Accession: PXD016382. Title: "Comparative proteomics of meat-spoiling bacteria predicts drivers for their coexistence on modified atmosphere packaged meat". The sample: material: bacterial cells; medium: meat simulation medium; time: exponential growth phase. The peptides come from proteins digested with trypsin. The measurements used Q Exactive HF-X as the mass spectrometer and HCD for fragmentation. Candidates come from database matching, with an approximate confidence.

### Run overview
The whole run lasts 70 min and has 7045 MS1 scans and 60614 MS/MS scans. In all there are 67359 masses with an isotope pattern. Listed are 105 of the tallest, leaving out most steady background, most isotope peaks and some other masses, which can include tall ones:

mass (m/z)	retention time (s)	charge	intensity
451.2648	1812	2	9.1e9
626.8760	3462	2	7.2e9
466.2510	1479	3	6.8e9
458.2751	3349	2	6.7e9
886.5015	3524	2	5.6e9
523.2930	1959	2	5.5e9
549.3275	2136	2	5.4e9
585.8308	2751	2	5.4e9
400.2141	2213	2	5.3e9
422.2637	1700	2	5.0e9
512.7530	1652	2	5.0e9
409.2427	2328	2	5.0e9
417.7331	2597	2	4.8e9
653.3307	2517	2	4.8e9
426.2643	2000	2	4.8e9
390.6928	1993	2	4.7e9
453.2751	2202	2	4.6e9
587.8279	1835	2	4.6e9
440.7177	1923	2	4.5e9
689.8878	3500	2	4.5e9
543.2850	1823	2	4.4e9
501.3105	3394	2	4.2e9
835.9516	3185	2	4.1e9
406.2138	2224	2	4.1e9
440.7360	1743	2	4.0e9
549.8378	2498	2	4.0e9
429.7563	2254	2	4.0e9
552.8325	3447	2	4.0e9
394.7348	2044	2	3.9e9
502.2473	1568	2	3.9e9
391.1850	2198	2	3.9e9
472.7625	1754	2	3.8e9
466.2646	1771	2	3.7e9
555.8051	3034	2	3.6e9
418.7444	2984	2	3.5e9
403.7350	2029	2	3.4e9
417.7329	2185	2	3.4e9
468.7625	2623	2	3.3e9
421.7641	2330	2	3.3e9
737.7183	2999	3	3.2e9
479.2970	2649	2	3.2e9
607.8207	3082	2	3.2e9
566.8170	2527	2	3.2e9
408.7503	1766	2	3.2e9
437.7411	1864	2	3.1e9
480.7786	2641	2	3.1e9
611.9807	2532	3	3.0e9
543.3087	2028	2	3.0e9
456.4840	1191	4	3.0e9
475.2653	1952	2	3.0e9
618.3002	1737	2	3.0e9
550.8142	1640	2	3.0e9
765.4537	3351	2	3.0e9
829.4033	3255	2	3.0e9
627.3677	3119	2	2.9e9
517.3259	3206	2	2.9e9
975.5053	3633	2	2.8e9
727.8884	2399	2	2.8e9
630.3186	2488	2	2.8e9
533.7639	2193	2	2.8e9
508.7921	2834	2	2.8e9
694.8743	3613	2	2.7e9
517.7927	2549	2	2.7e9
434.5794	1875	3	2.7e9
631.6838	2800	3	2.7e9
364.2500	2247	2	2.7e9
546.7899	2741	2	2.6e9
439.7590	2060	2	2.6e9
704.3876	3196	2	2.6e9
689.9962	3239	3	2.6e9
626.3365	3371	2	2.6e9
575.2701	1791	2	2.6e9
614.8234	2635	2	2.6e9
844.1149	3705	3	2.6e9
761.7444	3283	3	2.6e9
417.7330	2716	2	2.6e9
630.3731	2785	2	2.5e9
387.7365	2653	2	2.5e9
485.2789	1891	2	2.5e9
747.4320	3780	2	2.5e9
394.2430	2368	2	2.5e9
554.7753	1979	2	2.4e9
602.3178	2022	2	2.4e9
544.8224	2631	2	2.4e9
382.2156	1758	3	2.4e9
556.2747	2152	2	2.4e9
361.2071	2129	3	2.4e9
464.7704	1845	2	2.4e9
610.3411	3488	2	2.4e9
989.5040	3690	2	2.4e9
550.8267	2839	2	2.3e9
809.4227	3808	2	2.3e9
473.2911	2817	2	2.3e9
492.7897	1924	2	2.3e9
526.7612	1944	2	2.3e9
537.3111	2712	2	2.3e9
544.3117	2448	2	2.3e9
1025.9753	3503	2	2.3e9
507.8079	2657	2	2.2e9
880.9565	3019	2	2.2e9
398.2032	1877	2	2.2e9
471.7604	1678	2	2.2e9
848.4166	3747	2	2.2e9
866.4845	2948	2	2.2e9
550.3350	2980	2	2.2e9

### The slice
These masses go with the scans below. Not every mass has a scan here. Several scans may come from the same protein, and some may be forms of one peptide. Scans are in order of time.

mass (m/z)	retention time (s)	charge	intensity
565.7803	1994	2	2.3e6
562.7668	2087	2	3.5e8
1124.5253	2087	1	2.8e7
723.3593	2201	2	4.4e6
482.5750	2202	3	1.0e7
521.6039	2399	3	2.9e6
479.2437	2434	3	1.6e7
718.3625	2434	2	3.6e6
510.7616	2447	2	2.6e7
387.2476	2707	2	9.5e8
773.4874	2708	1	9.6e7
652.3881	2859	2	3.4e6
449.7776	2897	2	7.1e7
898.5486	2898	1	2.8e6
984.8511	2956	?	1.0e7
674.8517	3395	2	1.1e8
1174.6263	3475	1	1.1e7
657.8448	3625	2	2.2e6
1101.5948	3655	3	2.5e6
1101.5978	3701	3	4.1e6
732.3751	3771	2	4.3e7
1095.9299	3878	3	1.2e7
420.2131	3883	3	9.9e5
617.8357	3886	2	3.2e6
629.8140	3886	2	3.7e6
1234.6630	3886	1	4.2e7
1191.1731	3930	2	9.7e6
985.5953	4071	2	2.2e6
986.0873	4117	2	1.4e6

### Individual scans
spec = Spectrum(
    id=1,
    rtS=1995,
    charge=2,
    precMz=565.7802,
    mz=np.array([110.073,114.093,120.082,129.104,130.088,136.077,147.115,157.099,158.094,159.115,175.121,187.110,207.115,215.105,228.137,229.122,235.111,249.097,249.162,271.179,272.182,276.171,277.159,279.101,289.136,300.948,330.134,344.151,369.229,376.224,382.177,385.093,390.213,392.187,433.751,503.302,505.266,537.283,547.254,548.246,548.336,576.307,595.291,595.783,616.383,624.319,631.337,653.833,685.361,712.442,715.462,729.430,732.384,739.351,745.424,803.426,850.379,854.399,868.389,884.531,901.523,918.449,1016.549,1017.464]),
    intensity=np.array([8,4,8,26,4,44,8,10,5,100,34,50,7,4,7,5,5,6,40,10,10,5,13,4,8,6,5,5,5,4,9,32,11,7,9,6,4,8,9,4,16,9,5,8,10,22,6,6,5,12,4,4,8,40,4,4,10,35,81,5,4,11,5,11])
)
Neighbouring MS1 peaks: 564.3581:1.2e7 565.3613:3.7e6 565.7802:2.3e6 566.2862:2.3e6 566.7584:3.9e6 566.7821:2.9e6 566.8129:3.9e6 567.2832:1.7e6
Peaks accounted for:
147.115,y1 +K
376.224,y3 +QT
505.266,y4 +E
576.307,y5 +A
854.399,y7 +DY
1017.464,y8 +Y
277.159,b2 +LY
392.187,b3 +D
129.104,y1-H2O
130.088,y1-NH3
249.162,a2
136.077,Imm-Y
Possible peptides:
1. LYDYAEQTK	99%
Protein: DUF2785 domain-containing protein (C122C_1535, A0ABP2B9Y6)
Likely co-fragmented peptide: DVDATTFAHR [z=2] - y1 175.121, b2 215.105, b3 330.134, y5 631.337, y6 732.384, y7 803.426, y8 918.449

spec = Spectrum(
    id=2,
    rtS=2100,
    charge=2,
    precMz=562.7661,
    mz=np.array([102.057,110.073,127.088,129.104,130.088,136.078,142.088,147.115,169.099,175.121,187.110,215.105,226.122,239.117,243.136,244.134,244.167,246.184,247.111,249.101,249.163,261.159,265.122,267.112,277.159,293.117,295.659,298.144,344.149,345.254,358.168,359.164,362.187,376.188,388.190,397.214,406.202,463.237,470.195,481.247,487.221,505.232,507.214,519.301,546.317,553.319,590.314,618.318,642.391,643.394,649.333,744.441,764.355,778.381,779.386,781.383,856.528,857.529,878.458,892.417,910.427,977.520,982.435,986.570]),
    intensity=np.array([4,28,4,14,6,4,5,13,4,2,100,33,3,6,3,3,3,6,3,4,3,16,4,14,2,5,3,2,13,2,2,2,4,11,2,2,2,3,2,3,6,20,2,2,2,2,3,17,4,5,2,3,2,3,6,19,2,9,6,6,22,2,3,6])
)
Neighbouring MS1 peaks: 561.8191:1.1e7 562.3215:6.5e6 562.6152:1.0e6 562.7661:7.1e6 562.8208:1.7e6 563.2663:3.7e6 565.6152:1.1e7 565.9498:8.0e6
Peaks accounted for:
147.115,y1 +K
261.159,y2 +N
376.188,y3 +D
505.232,y4 +E
618.318,y5 +I
781.383,y6 +Y
910.427,y7 +E
215.105,b2 +DV
344.149,b3 +E
507.214,b4 +Y
129.104,y1-H2O
130.088,y1-NH3
244.134,y2-NH3
359.164,y3-NH3
487.221,y4-H2O
764.355,y6-NH3
892.417,y7-H2O
187.110,a2
243.136,internal IE
249.163,internal YI-CO
265.122,internal EY-CO
277.159,internal YI
293.117,internal EY
358.168,internal IED
388.190,internal EYI-H2O
406.202,internal EYI
102.057,Imm-E
136.078,Imm-Y
Possible peptides:
1. DVEYIEDNK	99%
Protein: Small ribosomal subunit protein uS8 (rpsH, A0A9Q3SWF9)
Likely co-fragmented peptide: HELTPAEVVK [z=2] - y2 246.184, b2 267.112, y3 345.254, b4 481.247, y6 642.391, b7 778.381, y8 856.528

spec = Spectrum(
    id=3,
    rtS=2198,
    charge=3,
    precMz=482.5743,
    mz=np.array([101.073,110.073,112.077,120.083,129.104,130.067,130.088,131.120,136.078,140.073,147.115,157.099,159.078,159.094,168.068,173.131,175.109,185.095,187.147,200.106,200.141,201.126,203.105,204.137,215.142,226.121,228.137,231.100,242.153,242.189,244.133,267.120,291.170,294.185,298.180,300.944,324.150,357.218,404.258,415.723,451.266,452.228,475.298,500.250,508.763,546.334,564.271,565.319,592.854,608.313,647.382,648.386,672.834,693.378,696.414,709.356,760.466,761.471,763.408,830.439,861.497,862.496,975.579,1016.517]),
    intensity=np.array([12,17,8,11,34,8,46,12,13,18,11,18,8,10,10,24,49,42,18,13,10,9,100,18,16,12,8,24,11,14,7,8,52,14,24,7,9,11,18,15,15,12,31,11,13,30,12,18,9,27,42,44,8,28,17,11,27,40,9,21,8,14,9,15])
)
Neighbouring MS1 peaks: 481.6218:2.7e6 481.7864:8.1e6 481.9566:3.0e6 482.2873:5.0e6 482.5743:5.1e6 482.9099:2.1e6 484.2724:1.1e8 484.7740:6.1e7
Peaks accounted for:
452.228,y3 +YNR
565.319,y4 +L
693.378,y5 +Q
830.439,y6 +H
415.723,y6++
1016.517,y7 +W
508.763,y7++
608.313,y9++ +AQ
672.834,y10++ +E
231.100,b2 +TE
500.250,y7-NH3++
203.105,a2
101.073,Imm-Q
110.073,Imm-H
136.078,Imm-Y
159.094,Imm-W
Possible peptides:
1. TEAQWHQLYNR	99%
Protein: DUF2785 domain-containing protein (C122C_1535, A0ABP2B9Y6)

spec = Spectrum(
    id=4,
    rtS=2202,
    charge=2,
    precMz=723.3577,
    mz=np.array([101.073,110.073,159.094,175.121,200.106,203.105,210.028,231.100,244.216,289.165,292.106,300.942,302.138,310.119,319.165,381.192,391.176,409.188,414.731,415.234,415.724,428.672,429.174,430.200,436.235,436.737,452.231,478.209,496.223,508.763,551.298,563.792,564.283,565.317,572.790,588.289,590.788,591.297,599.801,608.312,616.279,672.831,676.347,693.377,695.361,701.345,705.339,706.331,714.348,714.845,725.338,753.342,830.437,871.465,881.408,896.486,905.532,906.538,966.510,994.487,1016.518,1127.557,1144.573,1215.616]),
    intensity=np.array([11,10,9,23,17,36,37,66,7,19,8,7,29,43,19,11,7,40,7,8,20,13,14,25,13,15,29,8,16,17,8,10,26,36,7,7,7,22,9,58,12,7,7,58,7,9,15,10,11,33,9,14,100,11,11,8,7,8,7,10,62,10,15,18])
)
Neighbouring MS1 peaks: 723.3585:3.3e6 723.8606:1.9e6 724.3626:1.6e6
Same neutral mass as scan 3, at another charge and at about the same time. Shared peaks include scan 3's y4, y5, y6, y6++, y7, y7++, y9++ and y10++.
Peaks accounted for:
175.121,y1 +R
289.165,y2 +N
452.231,y3 +Y
565.317,y4 +L
693.377,y5 +Q
830.437,y6 +H
415.724,y6++
1016.518,y7 +W
508.763,y7++
1144.573,y8 +Q
572.790,y8++
1215.616,y9 +A
608.312,y9++
672.831,y10++ +E
231.100,b2 +TE
302.138,b3 +A
430.200,b4 +Q
616.279,b5 +W
753.342,b6 +H
881.408,b7 +Q
994.487,b8 +L
676.347,y5-NH3
1127.557,y8-NH3
564.283,y8-NH3++
599.801,y9-NH3++
203.105,a2
588.289,a5
714.348,p-H2O++
714.845,p-NH3++
200.106,internal AQ
101.073,Imm-Q
110.073,Imm-H
159.094,Imm-W
Possible peptides:
1. TEAQWHQLYNR	99%
Protein: DUF2785 domain-containing protein (C122C_1535, A0ABP2B9Y6)

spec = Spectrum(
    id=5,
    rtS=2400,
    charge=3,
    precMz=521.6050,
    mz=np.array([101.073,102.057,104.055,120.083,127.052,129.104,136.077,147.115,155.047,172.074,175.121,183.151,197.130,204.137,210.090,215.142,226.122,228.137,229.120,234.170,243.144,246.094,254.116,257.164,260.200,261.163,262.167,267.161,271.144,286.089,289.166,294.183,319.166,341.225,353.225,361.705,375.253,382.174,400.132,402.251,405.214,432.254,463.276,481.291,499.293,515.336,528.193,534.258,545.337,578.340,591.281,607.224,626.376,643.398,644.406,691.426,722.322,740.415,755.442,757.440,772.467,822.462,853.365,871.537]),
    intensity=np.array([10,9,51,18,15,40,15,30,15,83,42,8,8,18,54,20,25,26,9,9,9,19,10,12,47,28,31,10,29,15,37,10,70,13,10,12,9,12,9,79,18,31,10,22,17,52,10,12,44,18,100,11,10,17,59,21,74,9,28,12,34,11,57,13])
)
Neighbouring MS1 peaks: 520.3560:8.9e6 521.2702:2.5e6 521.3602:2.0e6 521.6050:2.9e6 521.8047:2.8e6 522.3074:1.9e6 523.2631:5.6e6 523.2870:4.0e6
Peaks accounted for:
175.121,y1 +R
405.214,y3 +TE
534.258,y4 +E
591.281,y5 +G
722.322,y6 +M
853.365,y7 +M
499.293,b4
353.225,b3-H2O
578.340,b5-H2O
691.426,b6-H2O
822.462,b7-H2O
102.057,a1
215.142,a2
101.073,Imm-Q
104.055,Imm-M
Possible peptides:
1. ELKQPLMMGETER as its M+1 isotope	99%
Protein: DUF2785 domain-containing protein (C122C_1535, A0ABP2B9Y6)

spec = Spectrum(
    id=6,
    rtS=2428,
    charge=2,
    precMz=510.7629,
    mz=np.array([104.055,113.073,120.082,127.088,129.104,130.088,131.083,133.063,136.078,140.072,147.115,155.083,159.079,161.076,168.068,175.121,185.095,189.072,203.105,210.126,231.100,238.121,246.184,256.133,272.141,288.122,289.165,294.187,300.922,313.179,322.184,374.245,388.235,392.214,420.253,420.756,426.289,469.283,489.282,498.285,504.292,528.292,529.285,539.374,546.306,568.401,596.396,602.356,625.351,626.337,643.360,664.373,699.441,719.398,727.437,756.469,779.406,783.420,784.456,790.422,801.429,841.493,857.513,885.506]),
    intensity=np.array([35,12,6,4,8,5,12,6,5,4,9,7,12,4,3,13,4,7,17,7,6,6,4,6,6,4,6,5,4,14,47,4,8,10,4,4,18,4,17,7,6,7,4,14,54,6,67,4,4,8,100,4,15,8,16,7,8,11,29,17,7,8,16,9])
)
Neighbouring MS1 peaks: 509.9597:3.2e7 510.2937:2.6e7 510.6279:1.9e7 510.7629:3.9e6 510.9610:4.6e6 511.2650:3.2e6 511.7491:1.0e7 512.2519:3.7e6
Peaks accounted for:
147.115,y1 +K
374.245,y3 +NI
602.356,y5 +LD
790.422,y7 +GM
231.100,b2 +TE
288.122,b3 +G
129.104,y1-H2O
130.088,y1-NH3
203.105,a2
104.055,Imm-M
Possible peptides:
1. TEGMLDNIK	90%
Protein: DUF2785 domain-containing protein (C122C_1535, A0ABP2B9Y6)
Likely co-fragmented peptide: RVIGIGMGTPGTVNR [z=3] - y1 175.121, y2 289.165, y3 388.235, b4 426.289, y4 489.282, b5 539.374, y5 546.306, b6 596.396, y6 643.360, b7 727.437, b8 784.456, y8 801.429, b9 885.506

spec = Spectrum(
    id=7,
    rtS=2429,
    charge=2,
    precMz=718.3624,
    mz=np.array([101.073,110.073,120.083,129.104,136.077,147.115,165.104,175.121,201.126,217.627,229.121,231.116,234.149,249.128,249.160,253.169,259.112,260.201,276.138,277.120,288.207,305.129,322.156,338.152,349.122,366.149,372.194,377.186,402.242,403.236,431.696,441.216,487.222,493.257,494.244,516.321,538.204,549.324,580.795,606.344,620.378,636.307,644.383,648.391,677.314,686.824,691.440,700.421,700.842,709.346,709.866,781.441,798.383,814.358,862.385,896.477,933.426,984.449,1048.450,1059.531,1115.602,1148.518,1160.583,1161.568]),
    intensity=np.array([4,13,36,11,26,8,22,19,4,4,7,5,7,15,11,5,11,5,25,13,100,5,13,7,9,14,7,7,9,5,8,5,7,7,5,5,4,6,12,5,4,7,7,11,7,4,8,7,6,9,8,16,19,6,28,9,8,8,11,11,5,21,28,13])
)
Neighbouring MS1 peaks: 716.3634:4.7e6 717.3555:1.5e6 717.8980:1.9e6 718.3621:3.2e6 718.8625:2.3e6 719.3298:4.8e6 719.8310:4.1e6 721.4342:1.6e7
Peaks accounted for:
175.121,y1 +R
288.207,y2 +I
403.236,y3 +D
516.321,y4 +L
644.383,y5 +Q
781.441,y6 +H
896.477,y7 +D
1059.531,y8 +Y
1160.583,y9 +T
580.795,y9++
276.138,b2 +FQ
377.186,b3 +T
1148.518,b9
636.307,y10-NH3++
259.112,b2-NH3
201.126,internal LD-CO
229.121,internal LD
494.244,internal DHQL
101.073,Imm-Q
110.073,Imm-H
120.083,Imm-F
136.077,Imm-Y
Possible peptides:
1. FQTYDHQLDIR	99%
Protein: DUF2785 domain-containing protein (C122C_1535, A0ABP2B9Y6)

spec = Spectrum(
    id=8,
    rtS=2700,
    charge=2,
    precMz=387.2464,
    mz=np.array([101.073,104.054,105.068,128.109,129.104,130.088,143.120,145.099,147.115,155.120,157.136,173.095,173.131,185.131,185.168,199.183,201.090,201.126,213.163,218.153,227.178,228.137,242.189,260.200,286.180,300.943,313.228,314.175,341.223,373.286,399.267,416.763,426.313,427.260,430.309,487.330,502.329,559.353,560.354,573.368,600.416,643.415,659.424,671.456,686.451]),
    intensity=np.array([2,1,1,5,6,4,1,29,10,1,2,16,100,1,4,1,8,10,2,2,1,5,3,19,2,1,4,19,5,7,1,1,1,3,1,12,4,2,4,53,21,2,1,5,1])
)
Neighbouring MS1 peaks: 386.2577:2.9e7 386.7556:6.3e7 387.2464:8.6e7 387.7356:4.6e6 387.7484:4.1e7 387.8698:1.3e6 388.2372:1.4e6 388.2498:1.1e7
Peaks accounted for:
147.115,y1 +K
260.200,y2 +L
373.286,y3 +I
502.329,y4 +E
573.368,y5 +A
686.451,y6 +I
201.126,b2 +SI
129.104,y1-H2O
130.088,y1-NH3
242.189,y2-H2O
173.131,a2
157.136,internal IA-CO
173.095,internal AE-CO
185.131,internal IA
199.183,internal IL-CO
201.090,internal AE
227.178,internal IL
314.175,internal IAE
427.260,internal IAEI
Possible peptides:
1. SIAEILK	98%
Protein: Small ribosomal subunit protein uS8 (rpsH, A0A9Q3SWF9)

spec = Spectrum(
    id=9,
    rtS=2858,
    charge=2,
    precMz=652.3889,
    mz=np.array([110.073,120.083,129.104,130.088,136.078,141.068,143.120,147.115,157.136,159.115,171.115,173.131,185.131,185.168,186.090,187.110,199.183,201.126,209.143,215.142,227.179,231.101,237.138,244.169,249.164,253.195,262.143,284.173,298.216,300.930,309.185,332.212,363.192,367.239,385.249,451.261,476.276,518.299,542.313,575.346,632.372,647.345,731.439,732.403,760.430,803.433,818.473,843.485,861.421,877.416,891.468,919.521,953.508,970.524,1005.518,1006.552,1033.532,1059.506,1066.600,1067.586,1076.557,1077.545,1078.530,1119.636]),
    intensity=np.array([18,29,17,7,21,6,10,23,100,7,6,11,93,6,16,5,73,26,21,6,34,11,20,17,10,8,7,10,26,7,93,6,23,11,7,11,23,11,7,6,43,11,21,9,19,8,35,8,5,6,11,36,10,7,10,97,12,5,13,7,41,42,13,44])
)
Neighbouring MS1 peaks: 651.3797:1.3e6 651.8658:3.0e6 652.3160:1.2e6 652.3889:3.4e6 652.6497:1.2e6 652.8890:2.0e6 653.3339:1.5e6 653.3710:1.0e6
Peaks accounted for:
147.115,y1 +K
262.143,y2 +D
363.192,y3 +T
476.276,y4 +I
575.346,y5 +V
632.372,y6 +G
731.439,y7 +V
818.473,y8 +S
919.521,y9 +T
1006.552,y10 +S
1119.636,y11 +I
185.131,b2 +AI
298.216,b3 +I
385.249,b4 +S
129.104,y1-H2O
130.088,y1-NH3
451.261,y9-H2O++
367.239,b4-H2O
157.136,a2
159.115,internal SV-CO
173.131,internal IS-CO
187.110,internal SV
199.183,internal II-CO
201.126,internal IS
215.142,internal IT
227.179,internal II
Possible peptides:
1. AIISTSVGVITDK	99%
Protein: Small ribosomal subunit protein uS8 (rpsH, A0A9Q3SWF9)

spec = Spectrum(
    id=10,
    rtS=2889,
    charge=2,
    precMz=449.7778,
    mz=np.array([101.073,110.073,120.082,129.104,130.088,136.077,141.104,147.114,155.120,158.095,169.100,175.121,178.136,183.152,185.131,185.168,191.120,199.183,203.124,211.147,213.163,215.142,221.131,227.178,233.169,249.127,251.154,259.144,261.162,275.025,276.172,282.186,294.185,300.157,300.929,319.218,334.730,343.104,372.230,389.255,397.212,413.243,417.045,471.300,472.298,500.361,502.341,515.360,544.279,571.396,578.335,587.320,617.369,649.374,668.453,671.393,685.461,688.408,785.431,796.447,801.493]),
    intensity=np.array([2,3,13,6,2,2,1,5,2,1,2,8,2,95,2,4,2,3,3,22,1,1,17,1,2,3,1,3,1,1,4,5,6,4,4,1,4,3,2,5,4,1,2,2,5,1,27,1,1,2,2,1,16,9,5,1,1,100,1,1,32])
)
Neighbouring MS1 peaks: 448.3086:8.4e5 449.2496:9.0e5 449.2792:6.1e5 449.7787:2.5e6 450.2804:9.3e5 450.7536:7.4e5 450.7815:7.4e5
Peaks accounted for:
175.121,y1 +R
276.172,y2 +T
389.255,y3 +L
502.341,y4 +L
617.369,y5 +D
688.408,y6 +A
801.493,y7 +I
211.147,b2 +PI
282.186,b3 +A
397.212,b4 +D
158.095,y1-NH3
259.144,y2-NH3
372.230,y3-NH3
183.152,a2
185.131,internal IA
199.183,internal LL-CO
215.142,internal LT
227.178,internal LL
300.157,internal IAD
413.243,internal IADL
Possible peptides:
1. PIADLLTR	99%
Protein: Small ribosomal subunit protein uS8 (rpsH, A0A9Q3SWF9)

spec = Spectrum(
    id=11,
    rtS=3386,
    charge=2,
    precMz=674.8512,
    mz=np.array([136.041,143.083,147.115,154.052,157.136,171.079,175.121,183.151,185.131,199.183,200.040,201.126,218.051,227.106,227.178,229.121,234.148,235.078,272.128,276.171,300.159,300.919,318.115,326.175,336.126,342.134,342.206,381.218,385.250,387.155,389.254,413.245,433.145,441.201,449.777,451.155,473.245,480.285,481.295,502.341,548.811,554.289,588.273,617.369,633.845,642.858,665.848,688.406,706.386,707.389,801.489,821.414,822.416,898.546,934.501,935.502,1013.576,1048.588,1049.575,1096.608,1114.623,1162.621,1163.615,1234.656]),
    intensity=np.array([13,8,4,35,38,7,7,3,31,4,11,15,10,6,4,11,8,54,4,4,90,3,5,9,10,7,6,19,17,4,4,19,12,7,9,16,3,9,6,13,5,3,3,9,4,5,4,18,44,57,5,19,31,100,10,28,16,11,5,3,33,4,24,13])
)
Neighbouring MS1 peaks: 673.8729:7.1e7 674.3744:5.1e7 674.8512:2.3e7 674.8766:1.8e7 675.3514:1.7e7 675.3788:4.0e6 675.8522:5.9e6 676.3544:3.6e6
Compared with scan 10, this peptide measures about 450.15 Da heavier. Recurring here: scan 10's y1, y2, y3, y4, y5, y6 and y7.
Peaks accounted for:
175.121,y1 +R
276.171,y2 +T
389.254,y3 +L
502.341,y4 +L
617.369,y5 +D
688.406,y6 +A
801.489,y7 +I
898.546,y8 +P
449.777,y8++
1013.576,y9 +D
1114.623,y10 +T
235.078,b2 +SM(+15.99)
336.126,b3 +T
451.155,b4 +D
1096.608,y10-H2O
548.811,y10-H2O++
171.079,b2-CH4SO
272.128,b3-CH4SO
318.115,b3-H2O
387.155,b4-CH4SO
433.145,b4-H2O
665.848,p-H2O++
300.159,internal IAD
326.175,internal DPI
342.206,internal DLL
413.245,internal IADL
Possible peptides:
1. SM(+15.99)TDPIADLLTR	99%
Protein: Small ribosomal subunit protein uS8 (rpsH, A0A9Q3SWF9)

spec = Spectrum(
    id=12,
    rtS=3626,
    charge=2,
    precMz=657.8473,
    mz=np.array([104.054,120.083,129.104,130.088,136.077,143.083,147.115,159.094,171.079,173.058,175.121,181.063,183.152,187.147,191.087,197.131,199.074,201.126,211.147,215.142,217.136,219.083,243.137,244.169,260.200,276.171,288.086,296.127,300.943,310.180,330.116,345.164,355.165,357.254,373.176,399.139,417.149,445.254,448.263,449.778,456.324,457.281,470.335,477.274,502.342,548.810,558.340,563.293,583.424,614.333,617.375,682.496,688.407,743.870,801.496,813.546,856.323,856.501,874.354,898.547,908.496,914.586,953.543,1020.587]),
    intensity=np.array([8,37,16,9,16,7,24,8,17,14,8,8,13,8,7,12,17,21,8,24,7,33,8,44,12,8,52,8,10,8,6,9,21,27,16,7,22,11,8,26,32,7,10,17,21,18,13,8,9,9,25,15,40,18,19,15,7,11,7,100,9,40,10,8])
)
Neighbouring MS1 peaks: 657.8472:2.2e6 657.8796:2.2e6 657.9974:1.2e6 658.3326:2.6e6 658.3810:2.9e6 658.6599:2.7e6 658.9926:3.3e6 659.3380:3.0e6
Peaks accounted for:
175.121,y1 +R
276.171,y2 +T
502.342,y4 +LL
617.375,y5 +D
688.407,y6 +A
801.496,y7 +I
898.547,y8 +P
449.778,y8++
548.810,y10++ +TD(-18.01)
614.333,y11++ +M
219.083,b2 +SM
417.149,b4 +TD(-18.01)
399.139,b4-H2O
191.087,a2
296.127,internal TD(-18.01)P
330.116,internal MTD(-18.01)
104.054,Imm-M
Possible peptides:
1. SMTD(-18.01)PIADLLTR	45%
2. SMT(-18.01)DPIADLLTR	45%
Protein: Small ribosomal subunit protein uS8 (rpsH, A0A9Q3SWF9)

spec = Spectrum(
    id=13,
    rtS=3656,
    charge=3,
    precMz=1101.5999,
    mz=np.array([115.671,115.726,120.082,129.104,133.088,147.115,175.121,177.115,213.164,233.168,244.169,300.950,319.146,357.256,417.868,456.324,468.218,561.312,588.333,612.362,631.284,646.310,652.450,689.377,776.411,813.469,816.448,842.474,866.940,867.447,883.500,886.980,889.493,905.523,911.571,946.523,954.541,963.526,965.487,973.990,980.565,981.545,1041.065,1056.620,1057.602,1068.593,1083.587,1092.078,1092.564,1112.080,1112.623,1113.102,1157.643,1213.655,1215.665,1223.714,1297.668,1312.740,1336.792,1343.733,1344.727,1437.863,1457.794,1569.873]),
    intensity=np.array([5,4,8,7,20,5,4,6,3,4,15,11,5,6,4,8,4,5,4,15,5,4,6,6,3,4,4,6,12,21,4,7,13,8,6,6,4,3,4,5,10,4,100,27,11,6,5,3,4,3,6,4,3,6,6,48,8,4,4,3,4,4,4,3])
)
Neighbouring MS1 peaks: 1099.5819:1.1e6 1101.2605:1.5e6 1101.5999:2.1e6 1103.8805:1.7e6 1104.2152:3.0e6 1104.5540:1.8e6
Peaks accounted for:
147.115,y1 +K
244.169,y2 +P
357.256,y3 +L
456.324,y4 +V
652.450,y6 +PV
911.571,y9 +GTT
1223.714,y12 +PSQ
612.362,y12++
1336.792,y13 +L
1437.863,y14 +T
561.312,b5
689.377,b6 +Q
776.411,b7 +S
889.493,b8 +L
946.523,b9 +G
866.940,b16++
129.104,y1-H2O
973.990,b18-H2O++
120.082,Imm-F
867.447,b16++ M+1
Possible peptides:
1. KGDIFQSLGPLM(+15.99)SDNLMTLPSQGTTPVVLPK as its M+2 isotope	80%
2. KGDIFQSLGPLMSDNLM(+15.99)TLPSQGTTPVVLPK as its M+2 isotope	5%
Protein: DUF2785 domain-containing protein (C122C_1535, A0ABP2B9Y6)

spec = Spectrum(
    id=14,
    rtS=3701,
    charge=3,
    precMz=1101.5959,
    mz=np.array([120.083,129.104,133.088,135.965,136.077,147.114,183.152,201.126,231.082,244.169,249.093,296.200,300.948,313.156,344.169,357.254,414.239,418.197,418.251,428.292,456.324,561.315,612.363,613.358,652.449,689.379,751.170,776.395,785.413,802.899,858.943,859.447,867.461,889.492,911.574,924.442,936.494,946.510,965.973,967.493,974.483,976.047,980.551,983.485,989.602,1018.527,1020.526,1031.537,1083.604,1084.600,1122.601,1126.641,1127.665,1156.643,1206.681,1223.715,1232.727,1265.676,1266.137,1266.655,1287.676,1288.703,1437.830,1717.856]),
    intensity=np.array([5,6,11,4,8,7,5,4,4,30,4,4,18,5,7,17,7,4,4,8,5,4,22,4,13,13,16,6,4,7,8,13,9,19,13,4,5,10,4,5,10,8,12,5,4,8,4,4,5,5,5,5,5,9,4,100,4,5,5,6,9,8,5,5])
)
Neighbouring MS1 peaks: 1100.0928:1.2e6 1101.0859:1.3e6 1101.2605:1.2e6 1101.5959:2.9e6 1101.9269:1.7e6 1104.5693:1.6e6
Peaks accounted for:
147.114,y1 +K
244.169,y2 +P
357.254,y3 +L
456.324,y4 +V
652.449,y6 +PV
911.574,y9 +GTT
1126.641,y11 +SQ
1223.715,y12 +P
612.363,y12++
1437.830,y14 +TL
414.239,b4
561.315,b5 +F
689.379,b6 +Q
776.395,b7 +S
889.492,b8 +L
946.510,b9 +G
1156.643,b11 +PL
1287.676,b12 +M
858.943,b16++
129.104,y1-H2O
1206.681,y12-NH3
974.483,b18-NH3++
1266.137,b24-NH3++
201.126,internal SL
231.082,internal M(+15.99)T-H2O
249.093,internal M(+15.99)T
296.200,internal PVV
313.156,internal PSQ
120.083,Imm-F
859.447,b16++ M+1
Possible peptides:
1. KGDIFQSLGPLMSDNLM(+15.99)TLPSQGTTPVVLPK as its M+2 isotope	55%
2. KGDIFQSLGPLMSDN(+0.98)LM(+15.99)TLPSQGTTPVVLPK as its M+1 isotope	40%
Protein: DUF2785 domain-containing protein (C122C_1535, A0ABP2B9Y6)

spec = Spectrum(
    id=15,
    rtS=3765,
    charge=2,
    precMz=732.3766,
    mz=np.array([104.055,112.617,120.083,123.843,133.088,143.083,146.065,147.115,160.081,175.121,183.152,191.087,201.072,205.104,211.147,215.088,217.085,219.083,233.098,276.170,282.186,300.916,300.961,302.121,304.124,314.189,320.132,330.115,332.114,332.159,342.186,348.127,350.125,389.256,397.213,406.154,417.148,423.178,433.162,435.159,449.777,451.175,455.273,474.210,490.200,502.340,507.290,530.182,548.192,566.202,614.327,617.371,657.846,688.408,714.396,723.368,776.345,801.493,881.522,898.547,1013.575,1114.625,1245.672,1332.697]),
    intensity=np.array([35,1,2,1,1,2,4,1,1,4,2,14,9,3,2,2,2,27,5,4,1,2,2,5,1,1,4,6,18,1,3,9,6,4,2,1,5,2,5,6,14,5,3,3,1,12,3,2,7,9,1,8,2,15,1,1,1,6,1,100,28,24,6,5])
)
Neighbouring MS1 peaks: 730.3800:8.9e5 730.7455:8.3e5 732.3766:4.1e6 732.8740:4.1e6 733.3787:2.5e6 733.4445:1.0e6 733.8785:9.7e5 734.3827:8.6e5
Against scan 10, this peptide measures about 565.20 Da heavier. Shared peaks include scan 10's y1, y2, y3, y4, y5, y6 and y7. Moved by the same mass: that scan's b2 to 776.345 (b7 here).
Peaks accounted for:
175.121,y1 +R
276.170,y2 +T
389.256,y3 +L
502.340,y4 +L
617.371,y5 +D
688.408,y6 +A
801.493,y7 +I
898.547,y8 +P
449.777,y8++
1013.575,y9 +D
507.290,y9++
1114.625,y10 +T
1245.672,y11 +M
1332.697,y12 +S
219.083,b2 +MS
350.125,b3 +M
451.175,b4 +T
566.202,b5 +D
776.345,b7 +PI
881.522,y8-NH3
614.327,y11-H2O++
657.846,y12-H2O++
201.072,b2-H2O
332.114,b3-H2O
433.162,b4-H2O
548.192,b5-H2O
191.087,a2
423.178,a4
723.368,p-H2O++
183.152,internal PI-CO
205.104,internal MT-CO
211.147,internal PI
215.088,internal MT-H2O
217.085,internal TD
233.098,internal MT
282.186,internal PIA
302.121,internal SMT-H2O
320.132,internal SMT
330.115,internal MTD-H2O
348.127,internal MTD
397.213,internal DPIA
435.159,internal SMTD
104.055,Imm-M
Possible peptides:
1. MSMTDPIADLLTR	99%
Protein: Small ribosomal subunit protein uS8 (rpsH, A0A9Q3SWF9)

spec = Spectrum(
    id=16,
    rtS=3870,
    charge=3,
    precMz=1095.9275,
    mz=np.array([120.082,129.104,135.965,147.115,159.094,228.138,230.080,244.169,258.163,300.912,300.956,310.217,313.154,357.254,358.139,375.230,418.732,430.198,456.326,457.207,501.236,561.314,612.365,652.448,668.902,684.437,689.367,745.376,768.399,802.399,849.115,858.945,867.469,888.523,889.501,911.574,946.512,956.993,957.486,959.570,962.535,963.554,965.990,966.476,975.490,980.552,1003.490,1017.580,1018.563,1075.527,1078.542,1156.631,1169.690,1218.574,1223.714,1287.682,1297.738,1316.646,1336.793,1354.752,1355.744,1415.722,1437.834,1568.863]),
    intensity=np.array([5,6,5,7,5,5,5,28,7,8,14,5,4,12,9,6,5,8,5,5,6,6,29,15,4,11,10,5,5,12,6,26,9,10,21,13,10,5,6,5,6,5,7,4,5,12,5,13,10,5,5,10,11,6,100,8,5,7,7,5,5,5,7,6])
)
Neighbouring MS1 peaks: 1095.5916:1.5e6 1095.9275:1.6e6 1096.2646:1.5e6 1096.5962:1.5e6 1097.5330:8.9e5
Peaks accounted for:
147.115,y1 +K
244.169,y2 +P
357.254,y3 +L
456.326,y4 +V
652.448,y6 +PV
911.574,y9 +GTT
1223.714,y12 +PSQ
612.365,y12++
1336.793,y13 +L
668.902,y13++
1437.834,y14 +T
1568.863,y15 +M
561.314,b5
689.367,b6 +Q
946.512,b9 +SLG
1156.631,b11 +PL
1287.682,b12 +M
745.376,b14++ +SD
802.399,b15++ +N
858.945,b16++ +L
129.104,y1-H2O
889.501,y17-H2O++
965.990,b18-H2O++
966.476,b18-NH3++
228.138,internal NL
230.080,internal DN
310.217,internal VLP
313.154,internal PSQ
430.198,internal SDNL
120.082,Imm-F
Possible peptides:
1. KGDIFQSLGPLMSDNLMTLPSQGTTPVVLPK as its M+1 isotope	98%
Protein: DUF2785 domain-containing protein (C122C_1535, A0ABP2B9Y6)

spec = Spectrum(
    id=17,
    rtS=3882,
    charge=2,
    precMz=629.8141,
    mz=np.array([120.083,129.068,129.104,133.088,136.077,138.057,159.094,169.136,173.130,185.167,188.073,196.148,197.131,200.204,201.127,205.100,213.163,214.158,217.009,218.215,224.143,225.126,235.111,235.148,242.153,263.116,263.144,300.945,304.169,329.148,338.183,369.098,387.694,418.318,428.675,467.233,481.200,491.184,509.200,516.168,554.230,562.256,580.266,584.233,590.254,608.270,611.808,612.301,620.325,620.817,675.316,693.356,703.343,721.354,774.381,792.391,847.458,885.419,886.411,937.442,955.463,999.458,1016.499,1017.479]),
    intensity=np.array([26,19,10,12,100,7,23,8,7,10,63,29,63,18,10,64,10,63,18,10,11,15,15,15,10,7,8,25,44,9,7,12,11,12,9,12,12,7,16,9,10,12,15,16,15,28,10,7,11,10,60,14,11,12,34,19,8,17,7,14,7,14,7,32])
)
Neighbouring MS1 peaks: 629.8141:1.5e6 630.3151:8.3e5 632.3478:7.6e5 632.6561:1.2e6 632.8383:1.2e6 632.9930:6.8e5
Peaks accounted for:
205.100,y1 +W
304.169,y2 +V
467.233,y3 +Y
1017.479,y9
242.153,b2 +QI
509.200,b5 +GGE(+23.96)
608.270,b6 +V
721.354,b7 +L
792.391,b8 +A
955.463,b9 +Y
885.419,y7-H2O
999.458,y9-H2O
224.143,b2-H2O
225.126,b2-NH3
338.183,b4-H2O
590.254,b6-H2O
703.343,b7-H2O
774.381,b8-H2O
937.442,b9-H2O
214.158,a2
693.356,a7
185.167,internal VL-CO
213.163,internal VL
235.111,internal AY
235.148,internal YV-CO
263.144,internal YV
136.077,Imm-Y
159.094,Imm-W
Possible peptides:
1. QIGGEVLAYVW with an aluminium ion in place of three protons (+23.958 Da); the site is not settled	90%
Protein: Small ribosomal subunit protein uS8 (rpsH, A0A9Q3SWF9)

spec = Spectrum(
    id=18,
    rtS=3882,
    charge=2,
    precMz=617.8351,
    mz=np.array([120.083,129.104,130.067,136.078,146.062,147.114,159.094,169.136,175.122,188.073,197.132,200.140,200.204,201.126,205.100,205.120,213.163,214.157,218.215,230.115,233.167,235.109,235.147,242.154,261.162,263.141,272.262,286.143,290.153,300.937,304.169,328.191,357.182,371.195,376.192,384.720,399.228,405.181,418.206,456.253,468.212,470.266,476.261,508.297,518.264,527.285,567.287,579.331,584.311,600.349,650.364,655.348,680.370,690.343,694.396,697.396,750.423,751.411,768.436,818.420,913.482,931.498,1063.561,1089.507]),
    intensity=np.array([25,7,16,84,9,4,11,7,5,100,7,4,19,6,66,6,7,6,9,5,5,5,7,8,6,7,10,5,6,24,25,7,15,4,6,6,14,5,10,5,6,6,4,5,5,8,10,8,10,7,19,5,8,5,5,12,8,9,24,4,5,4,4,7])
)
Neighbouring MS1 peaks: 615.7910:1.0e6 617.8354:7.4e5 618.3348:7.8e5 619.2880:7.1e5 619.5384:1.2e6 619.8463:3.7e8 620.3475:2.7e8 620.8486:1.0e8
Compared with scan 17, the neutral mass is about 23.96 Da lighter. The peaks in common include that scan's b2, y1 and y2. Moved by the same mass: scan 17's b6 to 584.311, b7 to 697.396, b8 to 768.436, b9 to 931.498.
Peaks accounted for:
205.100,y1 +W
304.169,y2 +V
750.423,y6
242.154,b2 +QI
584.311,b6
697.396,b7 +L
768.436,b8 +A
931.498,b9 +Y
468.212,b5-NH3
567.287,b6-NH3
680.370,b7-NH3
751.411,b8-NH3
913.482,b9-H2O
214.157,a2
286.143,internal GEV
357.182,internal IGGE
399.228,internal GEVL
136.078,Imm-Y
159.094,Imm-W
Possible peptides:
1. QIGGEVLAYVW	95%
Protein: Small ribosomal subunit protein uS8 (rpsH, A0A9Q3SWF9)

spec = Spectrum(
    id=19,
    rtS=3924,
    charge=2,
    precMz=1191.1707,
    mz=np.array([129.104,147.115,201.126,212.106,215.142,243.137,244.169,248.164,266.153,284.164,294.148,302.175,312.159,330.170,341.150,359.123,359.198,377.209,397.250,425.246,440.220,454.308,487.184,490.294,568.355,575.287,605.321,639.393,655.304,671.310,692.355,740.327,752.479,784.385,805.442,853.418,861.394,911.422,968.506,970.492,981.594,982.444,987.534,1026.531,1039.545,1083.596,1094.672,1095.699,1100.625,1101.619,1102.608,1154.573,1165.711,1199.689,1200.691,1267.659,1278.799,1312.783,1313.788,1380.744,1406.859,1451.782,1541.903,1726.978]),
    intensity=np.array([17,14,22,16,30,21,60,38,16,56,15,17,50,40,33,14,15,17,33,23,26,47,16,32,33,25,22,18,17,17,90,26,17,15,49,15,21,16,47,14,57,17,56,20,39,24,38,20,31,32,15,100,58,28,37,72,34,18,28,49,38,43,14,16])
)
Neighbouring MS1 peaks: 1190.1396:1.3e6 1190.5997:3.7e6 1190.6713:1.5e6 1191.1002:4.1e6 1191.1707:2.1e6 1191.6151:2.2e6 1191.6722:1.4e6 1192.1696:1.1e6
Peaks accounted for:
147.115,y1 +K
244.169,y2 +P
454.308,y4 +PL
568.355,y5 +N
639.393,y6 +A
752.479,y7 +L
981.594,y9 +TQ
1094.672,y10 +I
1165.711,y11 +A
1278.799,y12 +L
1406.859,y13 +Q
201.126,b2 +VT
302.175,b3 +T
861.394,b8
129.104,y1-H2O
284.164,b3-H2O
397.250,b4-H2O
Possible peptides:
1. VTTISDEDIQLAITQLANPLPK as its M+1 isotope	99%
Protein: DUF2785 domain-containing protein (C122C_1535, A0ABP2B9Y6)

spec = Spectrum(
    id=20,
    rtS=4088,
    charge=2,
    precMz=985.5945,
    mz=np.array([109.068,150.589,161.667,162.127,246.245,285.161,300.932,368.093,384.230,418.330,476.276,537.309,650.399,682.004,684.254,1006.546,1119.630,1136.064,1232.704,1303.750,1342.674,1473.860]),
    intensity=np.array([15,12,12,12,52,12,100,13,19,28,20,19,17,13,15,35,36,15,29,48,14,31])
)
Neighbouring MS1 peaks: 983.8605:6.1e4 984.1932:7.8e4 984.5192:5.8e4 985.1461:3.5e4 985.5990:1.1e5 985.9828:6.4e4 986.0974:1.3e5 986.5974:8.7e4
Against scan 9, this peptide measures about 666.41 Da heavier. The peaks in common include scan 9's y4, y10 and y11.
Peaks accounted for:
476.276,y4
1006.546,y10
1119.630,y11 +I
1232.704,y12 +I
1303.750,y13 +A
1473.860,y15 +GI
384.230,b4
537.309,b6-NH3
650.399,b7-NH3
Possible peptides:
1. VLNGLGIAIISTSVGVITDK	90%
Protein: Small ribosomal subunit protein uS8 (rpsH, A0A9Q3SWF9)

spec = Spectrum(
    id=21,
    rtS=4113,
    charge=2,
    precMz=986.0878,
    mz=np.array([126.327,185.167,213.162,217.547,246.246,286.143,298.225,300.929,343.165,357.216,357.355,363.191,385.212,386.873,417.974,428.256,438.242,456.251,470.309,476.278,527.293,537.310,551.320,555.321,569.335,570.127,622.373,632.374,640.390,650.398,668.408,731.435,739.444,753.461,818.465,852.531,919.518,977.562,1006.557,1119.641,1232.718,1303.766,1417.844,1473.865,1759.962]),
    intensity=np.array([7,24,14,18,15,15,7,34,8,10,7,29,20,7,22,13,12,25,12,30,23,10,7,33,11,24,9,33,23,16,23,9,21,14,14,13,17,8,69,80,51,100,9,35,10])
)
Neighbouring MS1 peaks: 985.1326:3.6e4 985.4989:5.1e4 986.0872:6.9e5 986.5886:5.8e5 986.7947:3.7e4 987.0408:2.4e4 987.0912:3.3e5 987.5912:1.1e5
Against scan 20, this peptide measures about 0.99 Da heavier. Shared peaks include scan 20's y4, y10, y11, y12, y13 and y15. Moved by the same mass: scan 20's b4 to 385.212.
Peaks accounted for:
363.191,y3 +TDK
476.278,y4 +I
632.374,y6 +GV
731.435,y7 +V
818.465,y8 +S
919.518,y9 +T
1006.557,y10 +S
1119.641,y11 +I
1232.718,y12 +I
1303.766,y13 +A
1473.865,y15 +GI
213.162,b2 +VL
385.212,b4 +N(+0.98)G
555.321,b6 +LG
668.408,b7 +I
739.444,b8 +A
852.531,b9 +I
551.320,y11-H2O++
537.310,b6-H2O
650.398,b7-H2O
185.167,a2
357.216,a4
977.562,p-NH3++
286.143,internal LN(+0.98)G
343.165,internal N(+0.98)GLG
Possible peptides:
1. VLN(+0.98)GLGIAIISTSVGVITDK	98%
Protein: Small ribosomal subunit protein uS8 (rpsH, A0A9Q3SWF9)

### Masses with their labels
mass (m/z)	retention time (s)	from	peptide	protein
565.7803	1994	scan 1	LYDYAEQTK	DUF2785 domain-containing protein (A0ABP2B9Y6)
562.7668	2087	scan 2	DVEYIEDNK	rpsH
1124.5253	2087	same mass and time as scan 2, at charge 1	DVEYIEDNK	rpsH
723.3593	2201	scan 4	TEAQWHQLYNR	DUF2785 domain-containing protein (A0ABP2B9Y6)
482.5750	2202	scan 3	TEAQWHQLYNR	DUF2785 domain-containing protein (A0ABP2B9Y6)
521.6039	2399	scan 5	ELKQPLMMGETER as its M+1 isotope	DUF2785 domain-containing protein (A0ABP2B9Y6)
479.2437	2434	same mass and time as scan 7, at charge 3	FQTYDHQLDIR	DUF2785 domain-containing protein (A0ABP2B9Y6)
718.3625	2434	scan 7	FQTYDHQLDIR	DUF2785 domain-containing protein (A0ABP2B9Y6)
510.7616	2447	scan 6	TEGMLDNIK	DUF2785 domain-containing protein (A0ABP2B9Y6)
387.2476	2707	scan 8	SIAEILK	rpsH
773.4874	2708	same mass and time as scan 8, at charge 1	SIAEILK	rpsH
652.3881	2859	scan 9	AIISTSVGVITDK	rpsH
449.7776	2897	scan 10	PIADLLTR	rpsH
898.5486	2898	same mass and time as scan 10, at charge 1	PIADLLTR	rpsH
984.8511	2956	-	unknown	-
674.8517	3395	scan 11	SM(+15.99)TDPIADLLTR	rpsH
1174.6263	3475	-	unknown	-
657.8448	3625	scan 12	SMTD(-18.01)PIADLLTR (site uncertain)	rpsH
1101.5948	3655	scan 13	KGDIFQSLGPLM(+15.99)SDNLMTLPSQGTTPVVLPK as its M+2 isotope (site uncertain)	DUF2785 domain-containing protein (A0ABP2B9Y6)
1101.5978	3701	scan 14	KGDIFQSLGPLMSDNLM(+15.99)TLPSQGTTPVVLPK as its M+2 isotope (uncertain)	DUF2785 domain-containing protein (A0ABP2B9Y6)
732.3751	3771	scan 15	MSMTDPIADLLTR	rpsH
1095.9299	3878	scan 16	KGDIFQSLGPLMSDNLMTLPSQGTTPVVLPK as its M+1 isotope	DUF2785 domain-containing protein (A0ABP2B9Y6)
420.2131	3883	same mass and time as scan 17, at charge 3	QIGGEVLAYVW + an aluminium ion in place of three protons (+23.958 Da) (site open)	rpsH
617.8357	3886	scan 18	QIGGEVLAYVW	rpsH
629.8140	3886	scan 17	QIGGEVLAYVW with an aluminium ion in place of three protons (+23.958 Da) (unlocalised)	rpsH
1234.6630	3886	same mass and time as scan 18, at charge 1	QIGGEVLAYVW	rpsH
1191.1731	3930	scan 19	VTTISDEDIQLAITQLANPLPK as its M+1 isotope	DUF2785 domain-containing protein (A0ABP2B9Y6)
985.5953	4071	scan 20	VLNGLGIAIISTSVGVITDK	rpsH
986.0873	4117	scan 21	VLN(+0.98)GLGIAIISTSVGVITDK	rpsH

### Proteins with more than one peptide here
- Scans 1, 3, 4, 5, 6, 7, 13, 14, 16 and 19: 7 peptides of DUF2785 domain-containing protein (C122C_1535, A0ABP2B9Y6). These scans cover residues 20-50, 59-100, 242-254, 292-302 and 321-329 of its 333 residues.
- Scans 2, 8, 9, 10, 11, 12, 15, 17, 18, 20 and 21: 8 peptides of Small ribosomal subunit protein uS8 (rpsH, A0A9Q3SWF9). These scans cover residues 1-13, 35-41, 48-56, 97-116 and 122-132 of its 132 residues.